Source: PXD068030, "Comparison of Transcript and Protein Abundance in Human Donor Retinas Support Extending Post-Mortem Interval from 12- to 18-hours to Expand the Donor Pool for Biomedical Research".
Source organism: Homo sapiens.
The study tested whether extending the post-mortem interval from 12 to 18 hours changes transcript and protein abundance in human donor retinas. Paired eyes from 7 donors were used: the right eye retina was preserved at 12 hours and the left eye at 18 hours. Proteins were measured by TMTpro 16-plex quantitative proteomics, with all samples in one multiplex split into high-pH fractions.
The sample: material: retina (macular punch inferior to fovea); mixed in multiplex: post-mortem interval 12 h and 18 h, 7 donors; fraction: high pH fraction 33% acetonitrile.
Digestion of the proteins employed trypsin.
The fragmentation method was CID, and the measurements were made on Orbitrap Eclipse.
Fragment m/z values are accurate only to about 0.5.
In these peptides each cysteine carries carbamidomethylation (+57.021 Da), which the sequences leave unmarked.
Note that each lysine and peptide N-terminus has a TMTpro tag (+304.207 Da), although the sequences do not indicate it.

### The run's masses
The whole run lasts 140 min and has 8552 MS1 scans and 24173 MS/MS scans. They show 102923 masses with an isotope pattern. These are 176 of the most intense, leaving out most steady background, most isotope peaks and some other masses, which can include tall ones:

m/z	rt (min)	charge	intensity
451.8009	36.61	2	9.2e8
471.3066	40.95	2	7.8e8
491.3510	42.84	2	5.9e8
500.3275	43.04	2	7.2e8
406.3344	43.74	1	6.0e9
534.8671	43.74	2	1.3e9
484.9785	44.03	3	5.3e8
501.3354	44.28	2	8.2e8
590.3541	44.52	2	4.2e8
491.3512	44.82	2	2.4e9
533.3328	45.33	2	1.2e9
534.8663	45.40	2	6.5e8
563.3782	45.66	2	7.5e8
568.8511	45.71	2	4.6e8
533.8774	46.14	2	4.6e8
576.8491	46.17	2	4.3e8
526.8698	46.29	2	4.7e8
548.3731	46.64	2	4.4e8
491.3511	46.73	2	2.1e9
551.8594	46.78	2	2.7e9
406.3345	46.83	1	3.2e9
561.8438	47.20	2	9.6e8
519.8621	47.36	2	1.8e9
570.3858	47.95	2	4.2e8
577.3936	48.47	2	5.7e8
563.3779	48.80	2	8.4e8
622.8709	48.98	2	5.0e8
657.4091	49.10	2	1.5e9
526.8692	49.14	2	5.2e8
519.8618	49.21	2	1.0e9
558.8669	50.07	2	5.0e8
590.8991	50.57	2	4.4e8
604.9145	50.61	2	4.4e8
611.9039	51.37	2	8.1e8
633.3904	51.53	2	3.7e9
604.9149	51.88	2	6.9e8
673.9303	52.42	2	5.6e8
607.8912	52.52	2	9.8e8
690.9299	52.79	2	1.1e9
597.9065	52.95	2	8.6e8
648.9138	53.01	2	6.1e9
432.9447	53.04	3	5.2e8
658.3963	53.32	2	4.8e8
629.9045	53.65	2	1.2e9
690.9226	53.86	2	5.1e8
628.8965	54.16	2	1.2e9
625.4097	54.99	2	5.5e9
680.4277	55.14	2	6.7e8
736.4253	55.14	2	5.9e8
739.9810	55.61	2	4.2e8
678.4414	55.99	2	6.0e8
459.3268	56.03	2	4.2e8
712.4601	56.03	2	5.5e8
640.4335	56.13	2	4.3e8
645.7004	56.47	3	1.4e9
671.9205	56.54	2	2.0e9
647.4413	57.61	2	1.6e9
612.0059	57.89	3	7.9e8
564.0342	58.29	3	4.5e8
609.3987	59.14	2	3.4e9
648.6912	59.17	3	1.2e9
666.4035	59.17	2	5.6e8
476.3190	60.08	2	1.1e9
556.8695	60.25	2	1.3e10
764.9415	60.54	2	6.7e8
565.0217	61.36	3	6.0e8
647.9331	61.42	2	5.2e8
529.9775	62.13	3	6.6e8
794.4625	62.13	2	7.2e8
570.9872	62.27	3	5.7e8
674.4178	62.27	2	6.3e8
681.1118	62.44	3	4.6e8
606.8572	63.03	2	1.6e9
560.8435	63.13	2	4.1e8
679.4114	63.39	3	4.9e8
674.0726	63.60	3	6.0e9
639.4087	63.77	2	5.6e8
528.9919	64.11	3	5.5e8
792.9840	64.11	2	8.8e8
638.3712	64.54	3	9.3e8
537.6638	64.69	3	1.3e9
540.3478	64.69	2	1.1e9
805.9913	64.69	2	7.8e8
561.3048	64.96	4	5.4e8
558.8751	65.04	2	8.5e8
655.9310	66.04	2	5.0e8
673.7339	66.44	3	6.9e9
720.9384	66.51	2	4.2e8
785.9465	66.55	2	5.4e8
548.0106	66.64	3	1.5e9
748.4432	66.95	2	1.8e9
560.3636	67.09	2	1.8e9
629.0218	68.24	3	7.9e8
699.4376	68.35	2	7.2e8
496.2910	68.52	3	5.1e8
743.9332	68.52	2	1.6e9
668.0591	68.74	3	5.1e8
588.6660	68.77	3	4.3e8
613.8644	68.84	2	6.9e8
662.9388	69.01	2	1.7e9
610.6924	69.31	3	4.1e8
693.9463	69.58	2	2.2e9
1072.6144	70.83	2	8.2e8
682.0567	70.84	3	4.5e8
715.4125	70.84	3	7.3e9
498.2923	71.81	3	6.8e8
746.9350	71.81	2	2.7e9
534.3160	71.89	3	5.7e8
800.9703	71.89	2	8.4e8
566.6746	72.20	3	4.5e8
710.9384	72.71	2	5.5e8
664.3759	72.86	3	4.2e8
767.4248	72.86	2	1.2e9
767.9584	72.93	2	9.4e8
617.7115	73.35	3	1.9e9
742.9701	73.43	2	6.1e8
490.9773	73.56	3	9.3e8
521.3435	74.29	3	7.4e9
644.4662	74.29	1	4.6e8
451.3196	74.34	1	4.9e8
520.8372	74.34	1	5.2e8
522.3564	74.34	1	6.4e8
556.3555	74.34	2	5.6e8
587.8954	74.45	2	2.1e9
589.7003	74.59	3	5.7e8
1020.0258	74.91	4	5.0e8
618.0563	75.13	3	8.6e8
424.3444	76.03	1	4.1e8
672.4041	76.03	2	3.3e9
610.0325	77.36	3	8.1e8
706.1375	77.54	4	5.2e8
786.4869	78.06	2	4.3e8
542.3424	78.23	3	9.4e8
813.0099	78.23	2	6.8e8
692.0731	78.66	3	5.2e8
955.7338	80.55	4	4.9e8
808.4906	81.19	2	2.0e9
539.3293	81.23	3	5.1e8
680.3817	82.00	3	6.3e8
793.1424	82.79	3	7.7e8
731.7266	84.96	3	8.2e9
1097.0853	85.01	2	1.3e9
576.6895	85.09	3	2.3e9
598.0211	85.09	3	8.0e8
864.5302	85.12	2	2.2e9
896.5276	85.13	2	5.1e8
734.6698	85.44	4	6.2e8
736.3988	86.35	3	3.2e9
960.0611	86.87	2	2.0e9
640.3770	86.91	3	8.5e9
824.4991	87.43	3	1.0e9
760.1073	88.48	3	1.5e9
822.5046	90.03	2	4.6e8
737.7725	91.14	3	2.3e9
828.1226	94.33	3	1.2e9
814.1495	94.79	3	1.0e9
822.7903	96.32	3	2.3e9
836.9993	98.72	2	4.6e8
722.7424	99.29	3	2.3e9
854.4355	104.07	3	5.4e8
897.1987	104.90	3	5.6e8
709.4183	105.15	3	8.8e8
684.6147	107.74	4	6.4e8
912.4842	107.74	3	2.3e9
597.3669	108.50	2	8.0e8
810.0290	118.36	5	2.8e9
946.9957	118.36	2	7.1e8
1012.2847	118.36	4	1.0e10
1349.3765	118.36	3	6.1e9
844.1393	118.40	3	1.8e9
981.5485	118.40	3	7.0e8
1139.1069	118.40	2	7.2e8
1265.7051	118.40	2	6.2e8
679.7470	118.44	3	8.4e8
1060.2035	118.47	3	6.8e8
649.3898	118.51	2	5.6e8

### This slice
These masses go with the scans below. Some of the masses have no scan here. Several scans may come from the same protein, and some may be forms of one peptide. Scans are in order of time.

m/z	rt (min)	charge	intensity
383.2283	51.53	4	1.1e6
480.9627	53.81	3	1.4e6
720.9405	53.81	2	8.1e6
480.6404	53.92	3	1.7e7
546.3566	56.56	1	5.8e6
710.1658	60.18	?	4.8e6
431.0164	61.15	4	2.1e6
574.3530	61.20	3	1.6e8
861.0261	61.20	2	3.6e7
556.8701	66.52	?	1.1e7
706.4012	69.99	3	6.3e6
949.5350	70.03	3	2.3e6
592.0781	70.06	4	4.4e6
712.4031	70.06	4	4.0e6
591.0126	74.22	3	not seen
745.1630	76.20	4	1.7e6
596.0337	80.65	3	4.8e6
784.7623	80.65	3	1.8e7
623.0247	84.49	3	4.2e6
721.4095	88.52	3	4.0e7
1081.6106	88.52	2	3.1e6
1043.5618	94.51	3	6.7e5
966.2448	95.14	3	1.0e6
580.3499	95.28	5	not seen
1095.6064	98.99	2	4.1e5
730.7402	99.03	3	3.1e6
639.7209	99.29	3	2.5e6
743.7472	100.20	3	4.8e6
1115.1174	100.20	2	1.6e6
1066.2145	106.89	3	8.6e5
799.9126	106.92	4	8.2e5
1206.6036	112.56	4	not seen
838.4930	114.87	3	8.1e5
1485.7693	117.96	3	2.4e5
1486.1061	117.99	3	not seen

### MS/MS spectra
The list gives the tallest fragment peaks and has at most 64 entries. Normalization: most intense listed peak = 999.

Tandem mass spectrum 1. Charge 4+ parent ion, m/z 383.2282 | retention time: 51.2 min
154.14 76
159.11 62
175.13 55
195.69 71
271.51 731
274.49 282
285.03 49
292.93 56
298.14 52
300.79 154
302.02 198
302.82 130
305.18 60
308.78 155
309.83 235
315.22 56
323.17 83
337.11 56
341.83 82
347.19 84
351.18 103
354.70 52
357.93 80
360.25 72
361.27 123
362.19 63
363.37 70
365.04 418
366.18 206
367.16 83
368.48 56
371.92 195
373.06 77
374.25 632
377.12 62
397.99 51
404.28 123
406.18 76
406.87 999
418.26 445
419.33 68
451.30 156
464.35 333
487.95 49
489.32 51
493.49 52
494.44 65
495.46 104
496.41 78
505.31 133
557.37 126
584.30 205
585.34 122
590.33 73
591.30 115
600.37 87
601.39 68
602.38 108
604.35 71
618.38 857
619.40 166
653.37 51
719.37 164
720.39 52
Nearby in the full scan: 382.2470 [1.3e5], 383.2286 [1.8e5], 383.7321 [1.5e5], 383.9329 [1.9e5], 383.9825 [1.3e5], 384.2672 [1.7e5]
Top hit: no confident match

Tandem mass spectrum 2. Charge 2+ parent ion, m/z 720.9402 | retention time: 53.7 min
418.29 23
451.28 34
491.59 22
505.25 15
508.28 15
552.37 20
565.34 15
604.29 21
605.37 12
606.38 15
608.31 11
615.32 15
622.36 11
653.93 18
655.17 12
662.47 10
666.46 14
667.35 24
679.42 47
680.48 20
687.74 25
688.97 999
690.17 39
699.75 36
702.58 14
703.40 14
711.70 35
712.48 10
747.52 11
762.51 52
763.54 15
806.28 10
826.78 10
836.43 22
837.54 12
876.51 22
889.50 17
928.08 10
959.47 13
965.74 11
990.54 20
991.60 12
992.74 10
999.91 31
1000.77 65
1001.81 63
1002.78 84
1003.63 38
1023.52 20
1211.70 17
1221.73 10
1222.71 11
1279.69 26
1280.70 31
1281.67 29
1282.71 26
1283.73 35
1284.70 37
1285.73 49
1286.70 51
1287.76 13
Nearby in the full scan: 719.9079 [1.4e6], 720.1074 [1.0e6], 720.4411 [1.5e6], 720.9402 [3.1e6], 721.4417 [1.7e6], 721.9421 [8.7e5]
Top hit: LM[Oxidation]NPLTK [0.90]
What each peak is: 418.29 b1; 451.28 y1; 679.42 b3; 680.48 b3 isotope; 762.51 y4; 763.54 y4 isotope; 876.51 y5; 1023.52 y6

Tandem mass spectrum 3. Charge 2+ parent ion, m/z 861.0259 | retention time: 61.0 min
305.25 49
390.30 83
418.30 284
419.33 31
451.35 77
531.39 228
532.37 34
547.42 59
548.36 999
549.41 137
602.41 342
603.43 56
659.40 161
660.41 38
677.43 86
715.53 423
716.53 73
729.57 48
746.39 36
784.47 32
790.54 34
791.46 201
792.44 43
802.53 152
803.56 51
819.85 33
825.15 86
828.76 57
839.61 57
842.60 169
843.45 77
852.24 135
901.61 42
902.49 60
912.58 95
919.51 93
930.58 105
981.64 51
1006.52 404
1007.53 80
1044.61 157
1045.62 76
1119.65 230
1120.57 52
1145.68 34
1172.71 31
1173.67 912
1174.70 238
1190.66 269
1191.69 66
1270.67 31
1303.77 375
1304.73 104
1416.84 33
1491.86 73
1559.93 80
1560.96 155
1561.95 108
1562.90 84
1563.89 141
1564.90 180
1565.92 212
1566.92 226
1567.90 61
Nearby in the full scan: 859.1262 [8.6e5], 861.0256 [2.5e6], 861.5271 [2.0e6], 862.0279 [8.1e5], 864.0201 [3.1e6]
Top hit: ILALSQNEPK [0.99]
What each peak is: 390.30 a1; 418.30 b1; 419.33 b1 isotope; 451.35 y1; 531.39 b2; 532.37 b2 isotope; 548.36 y2; 549.41 y2 isotope; 602.41 b3; 603.43 b3 isotope; 659.40 y3-H2O; 677.43 y3; 715.53 b4; 716.53 b4 isotope; 784.47 b5-H2O; 791.46 y4; 792.44 y4 isotope; 802.53 b5; 803.56 b5 isotope; 852.24 precursor-H2O++; 901.61 y5-H2O; 902.49 y5-NH3; 912.58 b6-H2O; 919.51 y5; 930.58 b6; 1006.52 y6; 1007.53 y6 isotope; 1044.61 b7; 1045.62 b7 isotope; 1119.65 y7; 1120.57 y7 isotope; 1145.68 a8; 1172.71 y8-H2O; 1173.67 b8; 1174.70 b8 isotope; 1190.66 y8; 1191.69 y8 isotope; 1270.67 b9; 1303.77 y9; 1304.73 y9 isotope

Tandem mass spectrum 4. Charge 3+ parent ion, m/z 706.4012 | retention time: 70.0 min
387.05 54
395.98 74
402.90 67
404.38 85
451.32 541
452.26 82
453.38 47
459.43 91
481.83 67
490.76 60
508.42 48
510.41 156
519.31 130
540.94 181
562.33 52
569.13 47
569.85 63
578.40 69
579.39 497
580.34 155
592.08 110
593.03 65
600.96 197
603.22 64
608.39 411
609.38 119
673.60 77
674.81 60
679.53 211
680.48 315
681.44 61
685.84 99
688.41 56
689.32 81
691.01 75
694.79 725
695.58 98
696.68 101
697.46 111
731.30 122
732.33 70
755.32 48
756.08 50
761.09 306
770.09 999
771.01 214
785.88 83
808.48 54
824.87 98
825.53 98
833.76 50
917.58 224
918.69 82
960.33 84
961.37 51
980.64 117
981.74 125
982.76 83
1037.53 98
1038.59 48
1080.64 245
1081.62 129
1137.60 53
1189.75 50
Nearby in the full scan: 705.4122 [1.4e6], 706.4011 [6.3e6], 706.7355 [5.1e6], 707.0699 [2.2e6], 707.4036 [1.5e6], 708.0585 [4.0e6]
Top hit: VGFVPLYGGDQTQK [0.99]
What each peak is: 404.38 b1; 451.32 y1; 452.26 y1 isotope; 459.43 b6++; 490.76 y6++; 510.41 y7-H2O++; 519.31 y7++; 540.94 b7++; 562.33 y2-NH3; 579.39 y2; 600.96 y8++; 608.39 b3; 609.38 b3 isotope; 680.48 y3; 681.44 y3 isotope; 761.09 b12-H2O++; 770.09 b12++; 808.48 y4; 917.58 b6; 918.69 b6 isotope; 980.64 y6; 1037.53 y7; 1038.59 y7 isotope; 1080.64 b7; 1081.62 b7 isotope; 1137.60 b8

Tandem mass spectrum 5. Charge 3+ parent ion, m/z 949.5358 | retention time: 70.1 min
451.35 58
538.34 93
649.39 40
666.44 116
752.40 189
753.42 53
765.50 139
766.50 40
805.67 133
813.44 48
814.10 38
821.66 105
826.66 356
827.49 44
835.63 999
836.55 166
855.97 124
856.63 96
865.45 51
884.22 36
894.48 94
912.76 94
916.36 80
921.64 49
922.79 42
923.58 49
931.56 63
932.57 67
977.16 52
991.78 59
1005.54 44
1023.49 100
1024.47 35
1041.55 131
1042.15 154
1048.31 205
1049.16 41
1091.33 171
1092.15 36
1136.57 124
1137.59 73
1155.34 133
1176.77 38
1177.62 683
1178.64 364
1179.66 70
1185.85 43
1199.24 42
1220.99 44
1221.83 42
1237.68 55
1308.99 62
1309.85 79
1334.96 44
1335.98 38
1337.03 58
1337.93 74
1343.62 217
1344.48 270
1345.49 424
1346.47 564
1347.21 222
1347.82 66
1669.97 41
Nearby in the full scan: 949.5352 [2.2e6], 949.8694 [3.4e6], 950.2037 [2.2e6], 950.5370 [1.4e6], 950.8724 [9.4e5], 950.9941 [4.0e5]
Top hit: TACDLSAITKPWEVQSK [0.99]
What each peak is: 451.35 y1; 538.34 y2; 649.39 y3-NH3; 666.44 y3; 752.40 b4; 753.42 b4 isotope; 765.50 y4; 766.50 y4 isotope; 805.67 y8++; 826.66 b10-H2O++; 835.63 b10++; 855.97 y9++; 865.45 b5; 884.22 b11++; 894.48 y5; 912.76 y10++; 977.16 b12++; 991.78 y12++; 1005.54 b7-H2O; 1023.49 b7; 1024.47 b7 isotope; 1041.55 b13++; 1048.31 y13++; 1091.33 b14++; 1136.57 b8; 1137.59 b8 isotope; 1155.34 b15++; 1176.77 y15-H2O++; 1177.62 y7; 1178.64 y7 isotope; 1185.85 y15++; 1237.68 b9; 1669.97 b10

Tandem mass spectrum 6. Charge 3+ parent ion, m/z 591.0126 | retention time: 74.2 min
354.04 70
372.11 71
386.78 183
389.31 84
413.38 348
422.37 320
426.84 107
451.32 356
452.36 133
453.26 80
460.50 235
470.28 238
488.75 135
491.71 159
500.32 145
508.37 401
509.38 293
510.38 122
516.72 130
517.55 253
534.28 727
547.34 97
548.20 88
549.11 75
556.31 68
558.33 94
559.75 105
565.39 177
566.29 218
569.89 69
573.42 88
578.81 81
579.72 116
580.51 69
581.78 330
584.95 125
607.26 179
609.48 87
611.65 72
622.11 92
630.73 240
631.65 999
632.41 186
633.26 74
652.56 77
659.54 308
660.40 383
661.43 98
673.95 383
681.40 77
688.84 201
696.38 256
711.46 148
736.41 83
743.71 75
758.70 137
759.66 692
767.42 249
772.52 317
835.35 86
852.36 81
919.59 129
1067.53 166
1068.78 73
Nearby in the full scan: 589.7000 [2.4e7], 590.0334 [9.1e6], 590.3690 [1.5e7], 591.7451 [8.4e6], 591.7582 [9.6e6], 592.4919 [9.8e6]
Top hit: AGLILFGNDDK [0.99]
What each peak is: 386.78 b5++; 426.84 y5++; 451.32 y1; 452.36 y1 isotope; 460.50 b6++; 488.75 b7++; 500.32 y6++; 566.29 y2; 659.54 b4; 681.40 y3; 772.52 b5; 852.36 y5; 919.59 b6

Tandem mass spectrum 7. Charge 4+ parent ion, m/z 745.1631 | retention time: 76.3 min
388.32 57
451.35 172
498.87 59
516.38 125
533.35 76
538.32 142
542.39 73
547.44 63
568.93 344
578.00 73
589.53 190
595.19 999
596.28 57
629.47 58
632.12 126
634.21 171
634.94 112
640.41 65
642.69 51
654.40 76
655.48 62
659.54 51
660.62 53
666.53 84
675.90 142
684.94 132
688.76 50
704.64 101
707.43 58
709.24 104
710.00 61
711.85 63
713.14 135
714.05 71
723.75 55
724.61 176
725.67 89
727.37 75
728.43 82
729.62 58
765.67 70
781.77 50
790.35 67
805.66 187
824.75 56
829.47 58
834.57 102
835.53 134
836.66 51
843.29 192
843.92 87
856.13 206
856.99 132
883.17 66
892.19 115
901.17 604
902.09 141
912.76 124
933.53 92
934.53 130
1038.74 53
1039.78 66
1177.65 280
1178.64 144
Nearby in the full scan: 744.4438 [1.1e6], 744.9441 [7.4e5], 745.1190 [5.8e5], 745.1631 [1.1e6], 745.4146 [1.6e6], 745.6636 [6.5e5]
Compared with scan 5, this peptide measures about 131.04 Da heavier. Recurring here: scan 5's y1, y2, y3, y4, y7, y8++, y9++ and y10++. Moved by the same mass, divided by the ion's charge: scan 5's b10++ to 901.17 (b11++ here).
Top hit: MTACDLSAITKPWEVQSK [0.99]
What each peak is: 451.35 y1; 538.32 y2; 589.53 y7++; 634.21 b9++; 666.53 y3; 675.90 b10-H2O++; 684.94 b10++; 765.67 y4; 805.66 y8++; 856.13 y9++; 892.19 b11-H2O++; 901.17 b11++; 912.76 y10++; 1177.65 y7; 1178.64 y7 isotope

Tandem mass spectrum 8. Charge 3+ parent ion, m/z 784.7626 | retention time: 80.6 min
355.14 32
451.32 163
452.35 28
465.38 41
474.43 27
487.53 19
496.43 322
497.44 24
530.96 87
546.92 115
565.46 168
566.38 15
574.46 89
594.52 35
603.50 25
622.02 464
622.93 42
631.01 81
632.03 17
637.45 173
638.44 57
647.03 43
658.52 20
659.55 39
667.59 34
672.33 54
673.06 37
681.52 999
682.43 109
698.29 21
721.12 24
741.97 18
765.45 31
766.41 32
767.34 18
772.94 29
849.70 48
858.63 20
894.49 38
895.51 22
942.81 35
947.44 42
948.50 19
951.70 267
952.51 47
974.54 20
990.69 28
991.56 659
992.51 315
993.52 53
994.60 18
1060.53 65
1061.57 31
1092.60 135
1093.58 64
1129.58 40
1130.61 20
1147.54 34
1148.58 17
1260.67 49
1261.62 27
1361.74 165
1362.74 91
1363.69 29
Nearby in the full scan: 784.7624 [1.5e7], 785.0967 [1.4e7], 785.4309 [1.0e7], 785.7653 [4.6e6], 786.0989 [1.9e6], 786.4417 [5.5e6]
Top hit: YAASSYLSLTPEQWK [0.99]
What each peak is: 451.32 y1; 452.35 y1 isotope; 496.43 y5++; 530.96 b7++; 546.92 y6++; 565.46 b8-H2O++; 574.46 b8++; 603.50 y7++; 622.02 b9-H2O++; 631.01 b9++; 637.45 y2; 638.44 y2 isotope; 647.03 y8++; 672.33 b10-H2O++; 681.52 b10++; 765.45 y3; 766.41 b5-H2O; 767.34 b5-H2O isotope; 858.63 b13++; 894.49 y4; 895.51 y4 isotope; 947.44 b6; 948.50 b6 isotope; 951.70 b14++; 991.56 y5; 992.51 y5 isotope; 1060.53 b7; 1061.57 b7 isotope; 1092.60 y6; 1093.58 y6 isotope; 1129.58 b8-H2O; 1130.61 b8-H2O isotope; 1147.54 b8; 1148.58 b8 isotope; 1260.67 b9; 1261.62 b9 isotope; 1361.74 b10; 1362.74 b10 isotope

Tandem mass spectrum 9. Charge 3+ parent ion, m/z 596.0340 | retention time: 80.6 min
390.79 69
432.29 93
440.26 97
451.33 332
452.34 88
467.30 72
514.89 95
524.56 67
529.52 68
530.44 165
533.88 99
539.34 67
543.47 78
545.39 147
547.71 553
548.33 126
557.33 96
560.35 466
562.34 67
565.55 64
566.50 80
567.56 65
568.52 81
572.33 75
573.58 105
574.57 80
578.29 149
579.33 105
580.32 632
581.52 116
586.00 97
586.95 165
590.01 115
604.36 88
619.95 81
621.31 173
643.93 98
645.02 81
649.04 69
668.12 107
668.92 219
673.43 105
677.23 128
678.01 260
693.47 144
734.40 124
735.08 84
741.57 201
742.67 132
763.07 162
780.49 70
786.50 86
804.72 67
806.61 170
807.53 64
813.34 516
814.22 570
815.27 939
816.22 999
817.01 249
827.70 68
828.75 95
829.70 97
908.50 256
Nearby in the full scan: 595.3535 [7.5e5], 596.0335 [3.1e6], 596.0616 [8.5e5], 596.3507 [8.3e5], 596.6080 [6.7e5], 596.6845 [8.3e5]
Top hit: ERPLSLLQLLGSR [0.99]
What each peak is: 432.29 y4; 545.39 y5; 557.33 b7++; 562.34 a2; 572.33 b2-H2O; 621.31 b8++; 673.43 y6; 677.23 y12++; 678.01 b9++; 734.40 b10++; 763.07 b11++; 786.50 y7; 806.61 b12++

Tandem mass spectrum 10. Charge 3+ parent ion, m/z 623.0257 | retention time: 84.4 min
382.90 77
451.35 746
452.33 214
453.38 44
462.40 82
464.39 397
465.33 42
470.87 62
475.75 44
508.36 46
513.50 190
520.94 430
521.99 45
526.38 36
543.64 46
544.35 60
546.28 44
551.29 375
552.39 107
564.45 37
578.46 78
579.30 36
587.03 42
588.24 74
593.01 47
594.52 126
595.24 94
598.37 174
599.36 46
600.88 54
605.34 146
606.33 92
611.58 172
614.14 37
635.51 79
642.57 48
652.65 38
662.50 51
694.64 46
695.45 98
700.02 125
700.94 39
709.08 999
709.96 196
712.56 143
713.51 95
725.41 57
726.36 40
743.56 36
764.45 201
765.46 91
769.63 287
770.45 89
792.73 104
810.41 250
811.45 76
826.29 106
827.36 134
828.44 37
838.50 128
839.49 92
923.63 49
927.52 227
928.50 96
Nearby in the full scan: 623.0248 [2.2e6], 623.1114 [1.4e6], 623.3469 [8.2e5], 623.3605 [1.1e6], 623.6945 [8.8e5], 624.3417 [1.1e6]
Top hit: LQFAYLDNFK [0.99]
What each peak is: 451.35 y1; 452.33 y1 isotope; 464.39 b5++; 470.87 y5++; 520.94 b6++; 546.28 b2; 598.37 y2; 599.36 y2 isotope; 700.02 b9-H2O++; 709.08 b9++; 712.56 y3; 725.41 y9++; 764.45 b4; 765.46 b4 isotope; 810.41 y4-NH3; 811.45 y4-NH3 isotope; 827.36 y4; 828.44 y4 isotope; 927.52 b5; 928.50 b5 isotope

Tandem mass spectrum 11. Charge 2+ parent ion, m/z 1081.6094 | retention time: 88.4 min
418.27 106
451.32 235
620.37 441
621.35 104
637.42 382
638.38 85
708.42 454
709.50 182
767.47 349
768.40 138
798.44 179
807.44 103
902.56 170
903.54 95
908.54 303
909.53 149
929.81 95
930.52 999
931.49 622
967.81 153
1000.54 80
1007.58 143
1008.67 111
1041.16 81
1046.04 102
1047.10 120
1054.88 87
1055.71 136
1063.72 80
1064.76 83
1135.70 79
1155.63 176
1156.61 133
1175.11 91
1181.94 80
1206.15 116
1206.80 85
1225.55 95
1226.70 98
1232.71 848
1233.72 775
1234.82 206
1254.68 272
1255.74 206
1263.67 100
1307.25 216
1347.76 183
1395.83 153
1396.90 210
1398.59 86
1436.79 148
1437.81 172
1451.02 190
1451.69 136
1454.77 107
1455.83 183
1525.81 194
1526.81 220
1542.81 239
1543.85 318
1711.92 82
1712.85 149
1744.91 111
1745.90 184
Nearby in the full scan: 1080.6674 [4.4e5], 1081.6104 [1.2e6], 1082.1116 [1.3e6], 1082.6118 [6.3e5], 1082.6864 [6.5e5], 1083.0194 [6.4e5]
Top hit: ISDFYPGAVTVAWK [0.99]
What each peak is: 418.27 b1; 451.32 y1; 620.37 b3; 621.35 b3 isotope; 637.42 y2; 638.38 y2 isotope; 708.42 y3; 709.50 y3 isotope; 767.47 b4; 768.40 b4 isotope; 807.44 y4; 902.56 a5; 908.54 y5; 909.53 y5 isotope; 930.52 b5; 931.49 b5 isotope; 1007.58 y6; 1008.67 y6 isotope; 1135.70 y8; 1155.63 b8; 1156.61 b8 isotope; 1226.70 a9; 1232.71 y9; 1233.72 y9 isotope; 1254.68 b9; 1255.74 b9 isotope; 1395.83 y10; 1436.79 b11-H2O; 1454.77 b11; 1525.81 b12; 1526.81 b12 isotope; 1542.81 y11; 1711.92 b13; 1744.91 y13

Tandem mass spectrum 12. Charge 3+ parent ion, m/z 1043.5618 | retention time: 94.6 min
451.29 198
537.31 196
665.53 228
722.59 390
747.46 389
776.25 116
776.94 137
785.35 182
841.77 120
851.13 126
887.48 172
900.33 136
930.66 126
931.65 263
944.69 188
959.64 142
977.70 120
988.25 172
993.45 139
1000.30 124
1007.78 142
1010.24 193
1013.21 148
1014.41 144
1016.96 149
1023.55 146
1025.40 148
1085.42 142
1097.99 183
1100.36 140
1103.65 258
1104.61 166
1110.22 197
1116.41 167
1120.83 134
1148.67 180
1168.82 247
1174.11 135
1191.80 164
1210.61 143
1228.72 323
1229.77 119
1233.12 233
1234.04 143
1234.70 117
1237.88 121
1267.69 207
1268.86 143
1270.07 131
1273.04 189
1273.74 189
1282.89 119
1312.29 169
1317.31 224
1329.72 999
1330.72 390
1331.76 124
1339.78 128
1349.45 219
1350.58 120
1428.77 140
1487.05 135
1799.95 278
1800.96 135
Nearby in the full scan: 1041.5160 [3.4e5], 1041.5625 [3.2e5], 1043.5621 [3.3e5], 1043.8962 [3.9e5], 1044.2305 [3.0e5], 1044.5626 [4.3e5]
Top hit: LTFFNSTLNTSGLVPEGDALPIPGAHR [0.90]
What each peak is: 537.31 y5; 665.53 y13++; 722.59 b10++; 747.46 y7; 851.13 b13++; 931.65 y9; 1007.78 y20++; 1103.65 y11; 1104.61 y11 isotope; 1191.80 b20++; 1228.72 b8; 1229.77 b8 isotope; 1329.72 y13; 1330.72 y13 isotope; 1428.77 y14; 1799.95 b14; 1800.96 b14 isotope

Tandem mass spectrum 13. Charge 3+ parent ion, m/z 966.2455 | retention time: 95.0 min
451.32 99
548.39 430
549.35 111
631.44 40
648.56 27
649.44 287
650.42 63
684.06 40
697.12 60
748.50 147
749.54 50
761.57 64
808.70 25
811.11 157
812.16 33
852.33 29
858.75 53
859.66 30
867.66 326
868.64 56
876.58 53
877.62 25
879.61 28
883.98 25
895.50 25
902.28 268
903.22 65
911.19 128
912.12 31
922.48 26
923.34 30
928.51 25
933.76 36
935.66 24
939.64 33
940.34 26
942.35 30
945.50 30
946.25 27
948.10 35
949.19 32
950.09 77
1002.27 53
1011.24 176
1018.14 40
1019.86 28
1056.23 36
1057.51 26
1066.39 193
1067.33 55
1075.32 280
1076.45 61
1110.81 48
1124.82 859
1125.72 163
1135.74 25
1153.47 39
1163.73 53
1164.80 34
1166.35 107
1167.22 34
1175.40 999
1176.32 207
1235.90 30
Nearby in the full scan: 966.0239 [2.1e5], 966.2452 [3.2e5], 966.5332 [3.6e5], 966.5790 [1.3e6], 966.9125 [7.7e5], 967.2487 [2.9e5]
Top hit: AKNEILDEVISLSQVTPK [0.99]
What each peak is: 451.32 y1; 548.39 y2; 549.35 y2 isotope; 631.44 y3-H2O; 649.44 y3; 650.42 y3 isotope; 748.50 y4; 749.54 y4 isotope; 808.70 b2; 811.11 b9++; 867.66 b10++; 876.58 y5; 877.62 y5 isotope; 902.28 b11-H2O++; 911.19 b11++; 1011.24 b13++; 1066.39 b14-H2O++; 1075.32 b14++; 1124.82 b15++; 1163.73 y8; 1166.35 b16-H2O++; 1175.40 b16++

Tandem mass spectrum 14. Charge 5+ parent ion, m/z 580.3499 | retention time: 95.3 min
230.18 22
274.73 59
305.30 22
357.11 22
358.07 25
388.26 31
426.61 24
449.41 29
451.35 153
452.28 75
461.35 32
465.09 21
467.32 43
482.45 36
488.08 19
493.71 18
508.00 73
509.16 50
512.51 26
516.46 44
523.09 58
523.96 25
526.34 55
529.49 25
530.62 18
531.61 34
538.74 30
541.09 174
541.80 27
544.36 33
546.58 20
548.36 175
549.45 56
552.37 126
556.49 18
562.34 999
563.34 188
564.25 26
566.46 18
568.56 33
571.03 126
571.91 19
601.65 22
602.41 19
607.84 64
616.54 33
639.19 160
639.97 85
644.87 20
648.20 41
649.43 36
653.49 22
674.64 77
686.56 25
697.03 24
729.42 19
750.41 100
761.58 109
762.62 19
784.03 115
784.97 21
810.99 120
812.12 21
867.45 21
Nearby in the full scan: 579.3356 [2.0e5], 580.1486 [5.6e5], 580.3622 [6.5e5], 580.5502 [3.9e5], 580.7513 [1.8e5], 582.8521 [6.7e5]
Top hit: AKNEILDEVISLSQVTPK isolated at M+1 [0.99]
What each peak is: 451.35 y1; 548.36 y2; 549.45 y2 isotope; 639.19 y9++; 761.58 b8++

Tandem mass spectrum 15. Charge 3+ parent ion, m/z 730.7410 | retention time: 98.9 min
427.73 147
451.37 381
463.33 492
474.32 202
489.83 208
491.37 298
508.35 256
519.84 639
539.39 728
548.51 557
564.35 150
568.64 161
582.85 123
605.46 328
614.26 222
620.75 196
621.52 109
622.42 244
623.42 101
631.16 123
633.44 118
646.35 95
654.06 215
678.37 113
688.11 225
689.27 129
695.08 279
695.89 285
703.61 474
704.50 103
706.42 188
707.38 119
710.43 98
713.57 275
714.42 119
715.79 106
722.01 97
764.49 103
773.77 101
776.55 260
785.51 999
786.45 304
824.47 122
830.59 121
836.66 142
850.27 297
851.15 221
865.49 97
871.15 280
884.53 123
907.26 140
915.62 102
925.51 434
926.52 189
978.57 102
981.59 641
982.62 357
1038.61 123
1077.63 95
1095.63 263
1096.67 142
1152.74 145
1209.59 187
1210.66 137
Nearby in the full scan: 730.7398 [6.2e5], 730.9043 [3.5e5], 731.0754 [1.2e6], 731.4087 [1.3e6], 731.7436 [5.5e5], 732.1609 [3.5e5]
Top hit: LECFALGNPVPTIIWR [0.99]
What each peak is: 463.33 b5++; 474.32 y3; 491.37 y8++; 519.84 b6++; 548.51 y9++; 605.46 b8++; 633.44 y11++; 654.06 b9++; 703.61 b10++; 785.51 y6; 786.45 y6 isotope; 884.53 y7; 915.62 b14++; 925.51 b5; 926.52 b5 isotope; 981.59 y8; 982.62 y8 isotope; 1038.61 b6; 1077.63 b7-H2O or y9-H2O; 1095.63 b7 or y9; 1152.74 y10; 1209.59 b8; 1210.66 b8 isotope

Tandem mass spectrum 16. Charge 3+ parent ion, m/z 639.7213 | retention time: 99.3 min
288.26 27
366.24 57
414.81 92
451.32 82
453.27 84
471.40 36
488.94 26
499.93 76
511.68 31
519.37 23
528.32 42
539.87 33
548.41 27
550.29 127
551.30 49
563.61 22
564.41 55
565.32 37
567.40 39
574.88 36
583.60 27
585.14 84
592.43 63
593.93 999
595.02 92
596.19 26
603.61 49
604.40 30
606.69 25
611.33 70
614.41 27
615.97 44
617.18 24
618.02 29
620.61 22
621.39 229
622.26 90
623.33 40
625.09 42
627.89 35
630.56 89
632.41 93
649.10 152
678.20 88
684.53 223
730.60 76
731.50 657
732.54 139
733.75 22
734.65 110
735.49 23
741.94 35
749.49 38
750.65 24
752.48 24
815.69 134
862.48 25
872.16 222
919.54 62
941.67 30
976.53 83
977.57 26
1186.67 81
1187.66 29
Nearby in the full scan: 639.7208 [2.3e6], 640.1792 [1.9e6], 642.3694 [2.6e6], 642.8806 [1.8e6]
Top hit: TIIVPIGGQIADFLR [0.99]
What each peak is: 288.26 y2; 414.81 b5++; 451.32 y8-H2O++; 488.94 y9++; 499.93 b7++; 519.37 b2; 528.32 b8++; 550.29 y4; 551.30 y4 isotope; 592.43 b9++; 593.93 y11++; 614.41 b3-H2O; 621.39 y5; 622.26 y5 isotope; 632.41 b3; 649.10 b10++; 684.53 b11++; 731.50 b4; 732.54 b4 isotope; 741.94 b12++; 815.69 b13++; 862.48 y7; 872.16 b14++; 919.54 y8; 941.67 b6; 976.53 y9; 977.57 y9 isotope; 1186.67 y11; 1187.66 y11 isotope

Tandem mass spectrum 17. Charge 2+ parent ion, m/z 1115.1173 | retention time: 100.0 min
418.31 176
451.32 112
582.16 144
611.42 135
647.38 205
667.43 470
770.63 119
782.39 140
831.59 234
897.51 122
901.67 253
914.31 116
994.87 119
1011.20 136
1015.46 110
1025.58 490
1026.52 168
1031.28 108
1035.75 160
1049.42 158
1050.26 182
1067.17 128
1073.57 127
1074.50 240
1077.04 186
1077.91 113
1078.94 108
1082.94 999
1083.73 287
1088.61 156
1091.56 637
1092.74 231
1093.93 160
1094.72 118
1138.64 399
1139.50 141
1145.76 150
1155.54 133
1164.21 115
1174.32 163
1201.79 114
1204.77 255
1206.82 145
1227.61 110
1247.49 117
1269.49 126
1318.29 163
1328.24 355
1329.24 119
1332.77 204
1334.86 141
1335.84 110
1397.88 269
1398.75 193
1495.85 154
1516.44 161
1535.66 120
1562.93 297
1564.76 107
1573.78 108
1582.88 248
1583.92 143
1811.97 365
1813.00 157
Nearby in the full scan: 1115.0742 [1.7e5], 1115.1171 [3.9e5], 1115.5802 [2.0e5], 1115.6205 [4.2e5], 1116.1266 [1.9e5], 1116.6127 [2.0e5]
Top hit: LTQSYQLPVLDTMFLR [0.99]
What each peak is: 418.31 b1; 647.38 b3; 667.43 y5; 782.39 y6; 897.51 b5; 1025.58 b6; 1026.52 b6 isotope; 1073.57 y9-H2O; 1091.56 y9; 1092.74 y9 isotope; 1138.64 b7; 1139.50 b7 isotope; 1204.77 y10; 1332.77 y11; 1334.86 b9; 1335.84 b9 isotope; 1495.85 y12; 1562.93 b11; 1582.88 y13; 1583.92 y13 isotope; 1811.97 y15; 1813.00 y15 isotope

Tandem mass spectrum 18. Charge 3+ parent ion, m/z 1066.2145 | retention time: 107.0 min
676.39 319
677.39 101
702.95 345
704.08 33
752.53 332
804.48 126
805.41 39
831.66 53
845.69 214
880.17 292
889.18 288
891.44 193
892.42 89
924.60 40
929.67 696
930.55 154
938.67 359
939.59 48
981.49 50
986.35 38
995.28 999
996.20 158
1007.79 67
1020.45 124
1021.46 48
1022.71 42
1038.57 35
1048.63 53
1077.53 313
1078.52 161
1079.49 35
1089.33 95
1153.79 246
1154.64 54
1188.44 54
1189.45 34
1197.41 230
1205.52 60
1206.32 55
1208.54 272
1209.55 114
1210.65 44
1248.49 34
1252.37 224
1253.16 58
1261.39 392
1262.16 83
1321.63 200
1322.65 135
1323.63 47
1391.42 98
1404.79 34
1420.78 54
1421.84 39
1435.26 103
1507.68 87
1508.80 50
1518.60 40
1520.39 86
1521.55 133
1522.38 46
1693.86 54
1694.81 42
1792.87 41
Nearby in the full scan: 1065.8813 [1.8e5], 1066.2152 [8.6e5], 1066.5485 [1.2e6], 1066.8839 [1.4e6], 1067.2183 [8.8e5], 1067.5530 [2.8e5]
Top hit: EKEFFDVWSVLMGESQPYSGPR [0.99]
What each peak is: 676.39 y6; 677.39 y6 isotope; 702.95 b6++; 752.53 b7++; 804.48 y7; 805.41 y7 isotope; 845.69 b8++; 880.17 b9-H2O++; 889.18 b9++; 891.44 y8; 892.42 y8 isotope; 938.67 b10++; 995.28 b11++; 1020.45 y9; 1021.46 y9 isotope; 1077.53 y10; 1078.52 y10 isotope; 1089.33 b13++; 1153.79 b14++; 1197.41 b15++; 1208.54 y11; 1209.55 y11 isotope; 1252.37 b16-H2O++; 1261.39 b16++; 1321.63 y12; 1322.65 y12 isotope; 1391.42 b18++; 1404.79 b6; 1420.78 y13; 1421.84 y13 isotope; 1507.68 y14; 1508.80 y14 isotope; 1693.86 y15; 1694.81 y15 isotope; 1792.87 y16

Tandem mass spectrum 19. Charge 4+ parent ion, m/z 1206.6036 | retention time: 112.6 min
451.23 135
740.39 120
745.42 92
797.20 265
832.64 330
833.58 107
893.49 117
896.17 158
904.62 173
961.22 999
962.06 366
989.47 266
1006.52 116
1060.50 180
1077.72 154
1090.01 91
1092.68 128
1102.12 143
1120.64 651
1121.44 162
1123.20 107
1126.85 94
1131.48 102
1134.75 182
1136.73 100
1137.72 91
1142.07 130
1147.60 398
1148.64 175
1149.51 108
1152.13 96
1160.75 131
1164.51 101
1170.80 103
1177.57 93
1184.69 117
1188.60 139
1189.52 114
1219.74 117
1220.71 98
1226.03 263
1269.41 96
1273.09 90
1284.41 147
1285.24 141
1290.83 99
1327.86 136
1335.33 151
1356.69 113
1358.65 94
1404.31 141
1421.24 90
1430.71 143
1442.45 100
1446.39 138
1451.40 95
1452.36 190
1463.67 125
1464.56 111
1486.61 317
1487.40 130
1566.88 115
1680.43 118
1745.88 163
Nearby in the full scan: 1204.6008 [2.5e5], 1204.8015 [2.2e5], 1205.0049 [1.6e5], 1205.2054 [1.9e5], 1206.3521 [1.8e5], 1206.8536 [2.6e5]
Top hit: VIPTPSADHWALASGLPSYVAESGFICNIMNASADEM[Oxidation]FK isolated at M+2 [0.95]
What each peak is: 451.23 y1; 740.39 b11++; 745.42 y3; 797.20 b12++; 832.64 b13++; 904.62 b15++; 961.22 b16++; 989.47 y5; 1060.50 y6; 1134.75 b19++; 1147.60 y7; 1148.64 y7 isotope; 1284.41 b22++; 1327.86 b23++; 1356.69 b24++; 1451.40 y23++; 1463.67 y10; 1464.56 y10 isotope; 1486.61 b26++; 1745.88 b30++

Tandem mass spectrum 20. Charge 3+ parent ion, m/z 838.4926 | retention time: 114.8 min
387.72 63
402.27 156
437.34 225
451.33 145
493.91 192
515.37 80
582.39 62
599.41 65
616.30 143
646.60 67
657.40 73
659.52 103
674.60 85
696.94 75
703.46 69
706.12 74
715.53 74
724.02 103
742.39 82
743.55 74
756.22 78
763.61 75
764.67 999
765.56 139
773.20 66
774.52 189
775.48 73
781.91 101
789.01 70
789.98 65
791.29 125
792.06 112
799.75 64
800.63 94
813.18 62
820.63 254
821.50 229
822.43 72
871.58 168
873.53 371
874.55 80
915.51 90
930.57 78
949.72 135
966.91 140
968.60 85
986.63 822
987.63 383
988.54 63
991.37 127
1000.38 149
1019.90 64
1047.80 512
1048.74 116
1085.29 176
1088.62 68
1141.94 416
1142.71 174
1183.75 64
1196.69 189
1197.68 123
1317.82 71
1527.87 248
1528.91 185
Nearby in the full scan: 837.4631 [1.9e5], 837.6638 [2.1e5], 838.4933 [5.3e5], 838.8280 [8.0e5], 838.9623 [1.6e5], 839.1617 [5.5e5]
Top hit: VLGEAVLPFSPALAEVTLGIGR [0.90]
What each peak is: 387.72 b5++; 402.27 y4; 437.34 b6++; 493.91 b7++; 515.37 y5; 616.30 y6; 659.52 b10++; 703.46 b4; 715.53 y7; 764.67 y15++; 774.52 b5; 775.48 b5 isotope; 873.53 b6; 874.55 b6 isotope; 915.51 y9; 949.72 b16++; 968.60 b7-H2O; 986.63 b7; 987.63 b7 isotope; 991.37 b17-H2O++; 1000.38 b17++; 1047.80 b18-H2O++; 1085.29 b19++; 1141.94 b20++; 1196.69 y12; 1197.68 y12 isotope; 1317.82 b10; 1527.87 y15; 1528.91 y15 isotope

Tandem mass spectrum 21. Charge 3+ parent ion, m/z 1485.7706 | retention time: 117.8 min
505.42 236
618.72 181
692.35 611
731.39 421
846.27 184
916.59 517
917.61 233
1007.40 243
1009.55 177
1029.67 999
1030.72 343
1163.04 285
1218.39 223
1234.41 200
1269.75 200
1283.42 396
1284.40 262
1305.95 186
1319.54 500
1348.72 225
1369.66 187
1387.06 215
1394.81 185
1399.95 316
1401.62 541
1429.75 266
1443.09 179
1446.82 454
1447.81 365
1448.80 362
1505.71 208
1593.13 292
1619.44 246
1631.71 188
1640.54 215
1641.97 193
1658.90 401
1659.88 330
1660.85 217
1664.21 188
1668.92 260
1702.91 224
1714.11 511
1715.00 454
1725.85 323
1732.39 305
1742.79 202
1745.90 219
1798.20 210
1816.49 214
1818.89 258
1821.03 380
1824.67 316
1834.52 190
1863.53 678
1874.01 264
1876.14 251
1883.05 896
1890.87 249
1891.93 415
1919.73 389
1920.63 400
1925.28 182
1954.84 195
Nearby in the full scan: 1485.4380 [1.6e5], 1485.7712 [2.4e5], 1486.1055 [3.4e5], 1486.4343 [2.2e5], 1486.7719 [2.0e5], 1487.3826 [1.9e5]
Top hit: LSLLGGALPM[Oxidation]FELVELQPSHLACPDVLNLSLDSSDVER [0.90]
What each peak is: 505.42 b2; 692.35 y6; 731.39 b4; 916.59 b7; 917.61 b7 isotope; 1007.40 y9; 1029.67 b8; 1030.72 b8 isotope; 1163.04 y21++; 1283.42 y23++; 1319.54 b22++; 1429.75 y13-NH3; 1446.82 y13; 1505.71 b25++; 1658.90 y15; 1659.88 y15 isotope; 1714.11 y30++; 1818.89 y16; 1834.52 y33++; 1919.73 y35++

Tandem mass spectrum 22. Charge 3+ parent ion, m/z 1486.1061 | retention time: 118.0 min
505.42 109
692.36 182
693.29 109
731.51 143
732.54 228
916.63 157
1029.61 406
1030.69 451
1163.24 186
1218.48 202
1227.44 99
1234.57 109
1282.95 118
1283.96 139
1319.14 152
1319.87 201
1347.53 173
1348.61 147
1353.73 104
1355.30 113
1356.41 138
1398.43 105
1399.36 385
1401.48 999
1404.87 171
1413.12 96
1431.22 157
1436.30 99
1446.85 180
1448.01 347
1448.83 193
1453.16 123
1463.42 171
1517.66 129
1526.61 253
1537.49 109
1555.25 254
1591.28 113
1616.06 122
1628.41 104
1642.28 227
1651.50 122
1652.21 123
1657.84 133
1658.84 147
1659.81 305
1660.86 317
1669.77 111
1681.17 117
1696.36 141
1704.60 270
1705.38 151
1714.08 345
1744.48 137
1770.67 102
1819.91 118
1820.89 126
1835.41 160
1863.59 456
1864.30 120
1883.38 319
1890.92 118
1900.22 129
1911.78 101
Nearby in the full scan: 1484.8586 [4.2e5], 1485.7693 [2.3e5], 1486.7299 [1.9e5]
Top hit: LSLLGGALPM[Oxidation]FELVELQPSHLACPDVLN[Deamidated]LSLDSSDVER [0.20]; alternatively LSLLGGALPM[Oxidation]FELVELQPSHLACPDVLNLSLDSSDVER isolated at M+1 [0.05]
What each peak is (top candidate): 505.42 b2; 692.36 y6; 731.51 b4; 916.63 b7; 1029.61 b8; 1163.24 y21++; 1227.44 b20++ or y22++; 1283.96 b21++ or y23++; 1319.14 b22++; 1399.36 b23++; 1448.01 b24++; 1555.25 b26++; 1659.81 y15; 1660.86 y15 isotope; 1714.08 y30++; 1819.91 y16; 1820.89 y16 isotope; 1863.59 y34++; 1883.38 b32++; 1890.92 y17

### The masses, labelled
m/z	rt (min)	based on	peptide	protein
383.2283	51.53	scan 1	unknown	-
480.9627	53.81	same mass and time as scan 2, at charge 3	LM[Oxidation]NPLTK	SLC17A7
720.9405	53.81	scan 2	LM[Oxidation]NPLTK	SLC17A7
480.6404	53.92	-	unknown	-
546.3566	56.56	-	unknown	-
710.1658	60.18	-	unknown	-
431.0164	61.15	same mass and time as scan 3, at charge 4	ILALSQNEPK	FAM169A
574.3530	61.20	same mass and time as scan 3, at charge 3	ILALSQNEPK	FAM169A
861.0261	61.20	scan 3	ILALSQNEPK	FAM169A
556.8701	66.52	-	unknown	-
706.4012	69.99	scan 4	VGFVPLYGGDQTQK	FAM169A
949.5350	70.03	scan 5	TACDLSAITKPWEVQSK	PDE6B
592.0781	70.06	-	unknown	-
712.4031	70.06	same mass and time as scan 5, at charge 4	TACDLSAITKPWEVQSK	PDE6B
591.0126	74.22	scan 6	AGLILFGNDDK	ALDH1L1
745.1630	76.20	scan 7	MTACDLSAITKPWEVQSK	PDE6B
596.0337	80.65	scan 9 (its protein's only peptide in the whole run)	ERPLSLLQLLGSR	SLC2A4 (rests on one peptide)
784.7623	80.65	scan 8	YAASSYLSLTPEQWK	Immunoglobulin lambda-1 light chain (P0DOX8) (or a close relative)
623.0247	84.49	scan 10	LQFAYLDNFK	CNTN4
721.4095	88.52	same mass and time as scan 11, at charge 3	ISDFYPGAVTVAWK	Immunoglobulin lambda-1 light chain (P0DOX8) (or a close relative)
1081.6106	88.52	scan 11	ISDFYPGAVTVAWK	Immunoglobulin lambda-1 light chain (P0DOX8) (or a close relative)
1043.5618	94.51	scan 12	LTFFNSTLNTSGLVPEGDALPIPGAHR	ALDH1L1
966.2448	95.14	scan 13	AKNEILDEVISLSQVTPK	OPA1
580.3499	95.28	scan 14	AKNEILDEVISLSQVTPK isolated at M+1	OPA1
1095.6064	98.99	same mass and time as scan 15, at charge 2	LECFALGNPVPTIIWR	CNTN4
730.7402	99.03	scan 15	LECFALGNPVPTIIWR	CNTN4
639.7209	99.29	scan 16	TIIVPIGGQIADFLR	SLC17A7 (or a close relative)
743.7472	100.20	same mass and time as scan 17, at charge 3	LTQSYQLPVLDTMFLR	FAM169A
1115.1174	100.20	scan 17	LTQSYQLPVLDTMFLR	FAM169A
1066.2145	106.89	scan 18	EKEFFDVWSVLMGESQPYSGPR	PDE6B
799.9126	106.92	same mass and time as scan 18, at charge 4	EKEFFDVWSVLMGESQPYSGPR	PDE6B
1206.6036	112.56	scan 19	VIPTPSADHWALASGLPSYVAESGFICNIMNASADEM[Oxidation]FK isolated at M+2	PDE6B
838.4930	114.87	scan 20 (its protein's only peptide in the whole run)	VLGEAVLPFSPALAEVTLGIGR	RAD9A (rests on one peptide)
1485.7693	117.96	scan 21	LSLLGGALPM[Oxidation]FELVELQPSHLACPDVLNLSLDSSDVER	ATG4B
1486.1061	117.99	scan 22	LSLLGGALPM[Oxidation]FELVELQPSHLACPDVLN[Deamidated]LSLDSSDVER (only a guess)	ATG4B, if the peptide is right

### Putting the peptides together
- Scans 2 and 16: 2 peptides of Vesicular glutamate transporter 1 (SLC17A7, Q9P2U7). These scans cover residues 284-290 and 352-366 of its 560 residues. 1 of the peptides could also come from a close relative.
- Scans 3, 4 and 17: 3 peptides of Soluble lamin-associated protein of 75 kDa (FAM169A, Q9Y6X4). These scans cover residues 52-65, 171-186 and 265-274 of its 670 residues.
- Scans 5, 7, 18 and 19: 4 peptides of Rod cGMP-specific 3',5'-cyclic phosphodiesterase subunit beta (PDE6B, P35913). These scans cover residues 283-304, 329-367 and 714-731 of its 854 residues.
- Scans 6 and 12: 2 peptides of Cytosolic 10-formyltetrahydrofolate dehydrogenase (ALDH1L1, O75891). These scans cover residues 242-268 and 275-285 of its 902 residues.
- Scans 8 and 11: 2 peptides of Immunoglobulin lambda-1 light chain (P0DOX8). These scans cover residues 140-153 and 176-190 of its 216 residues. Each could also come from a close relative.
- Scans 10 and 15: 2 peptides of Contactin-4 (CNTN4, Q8IWV2). These scans cover residues 116-125 and 245-260 of its 1026 residues.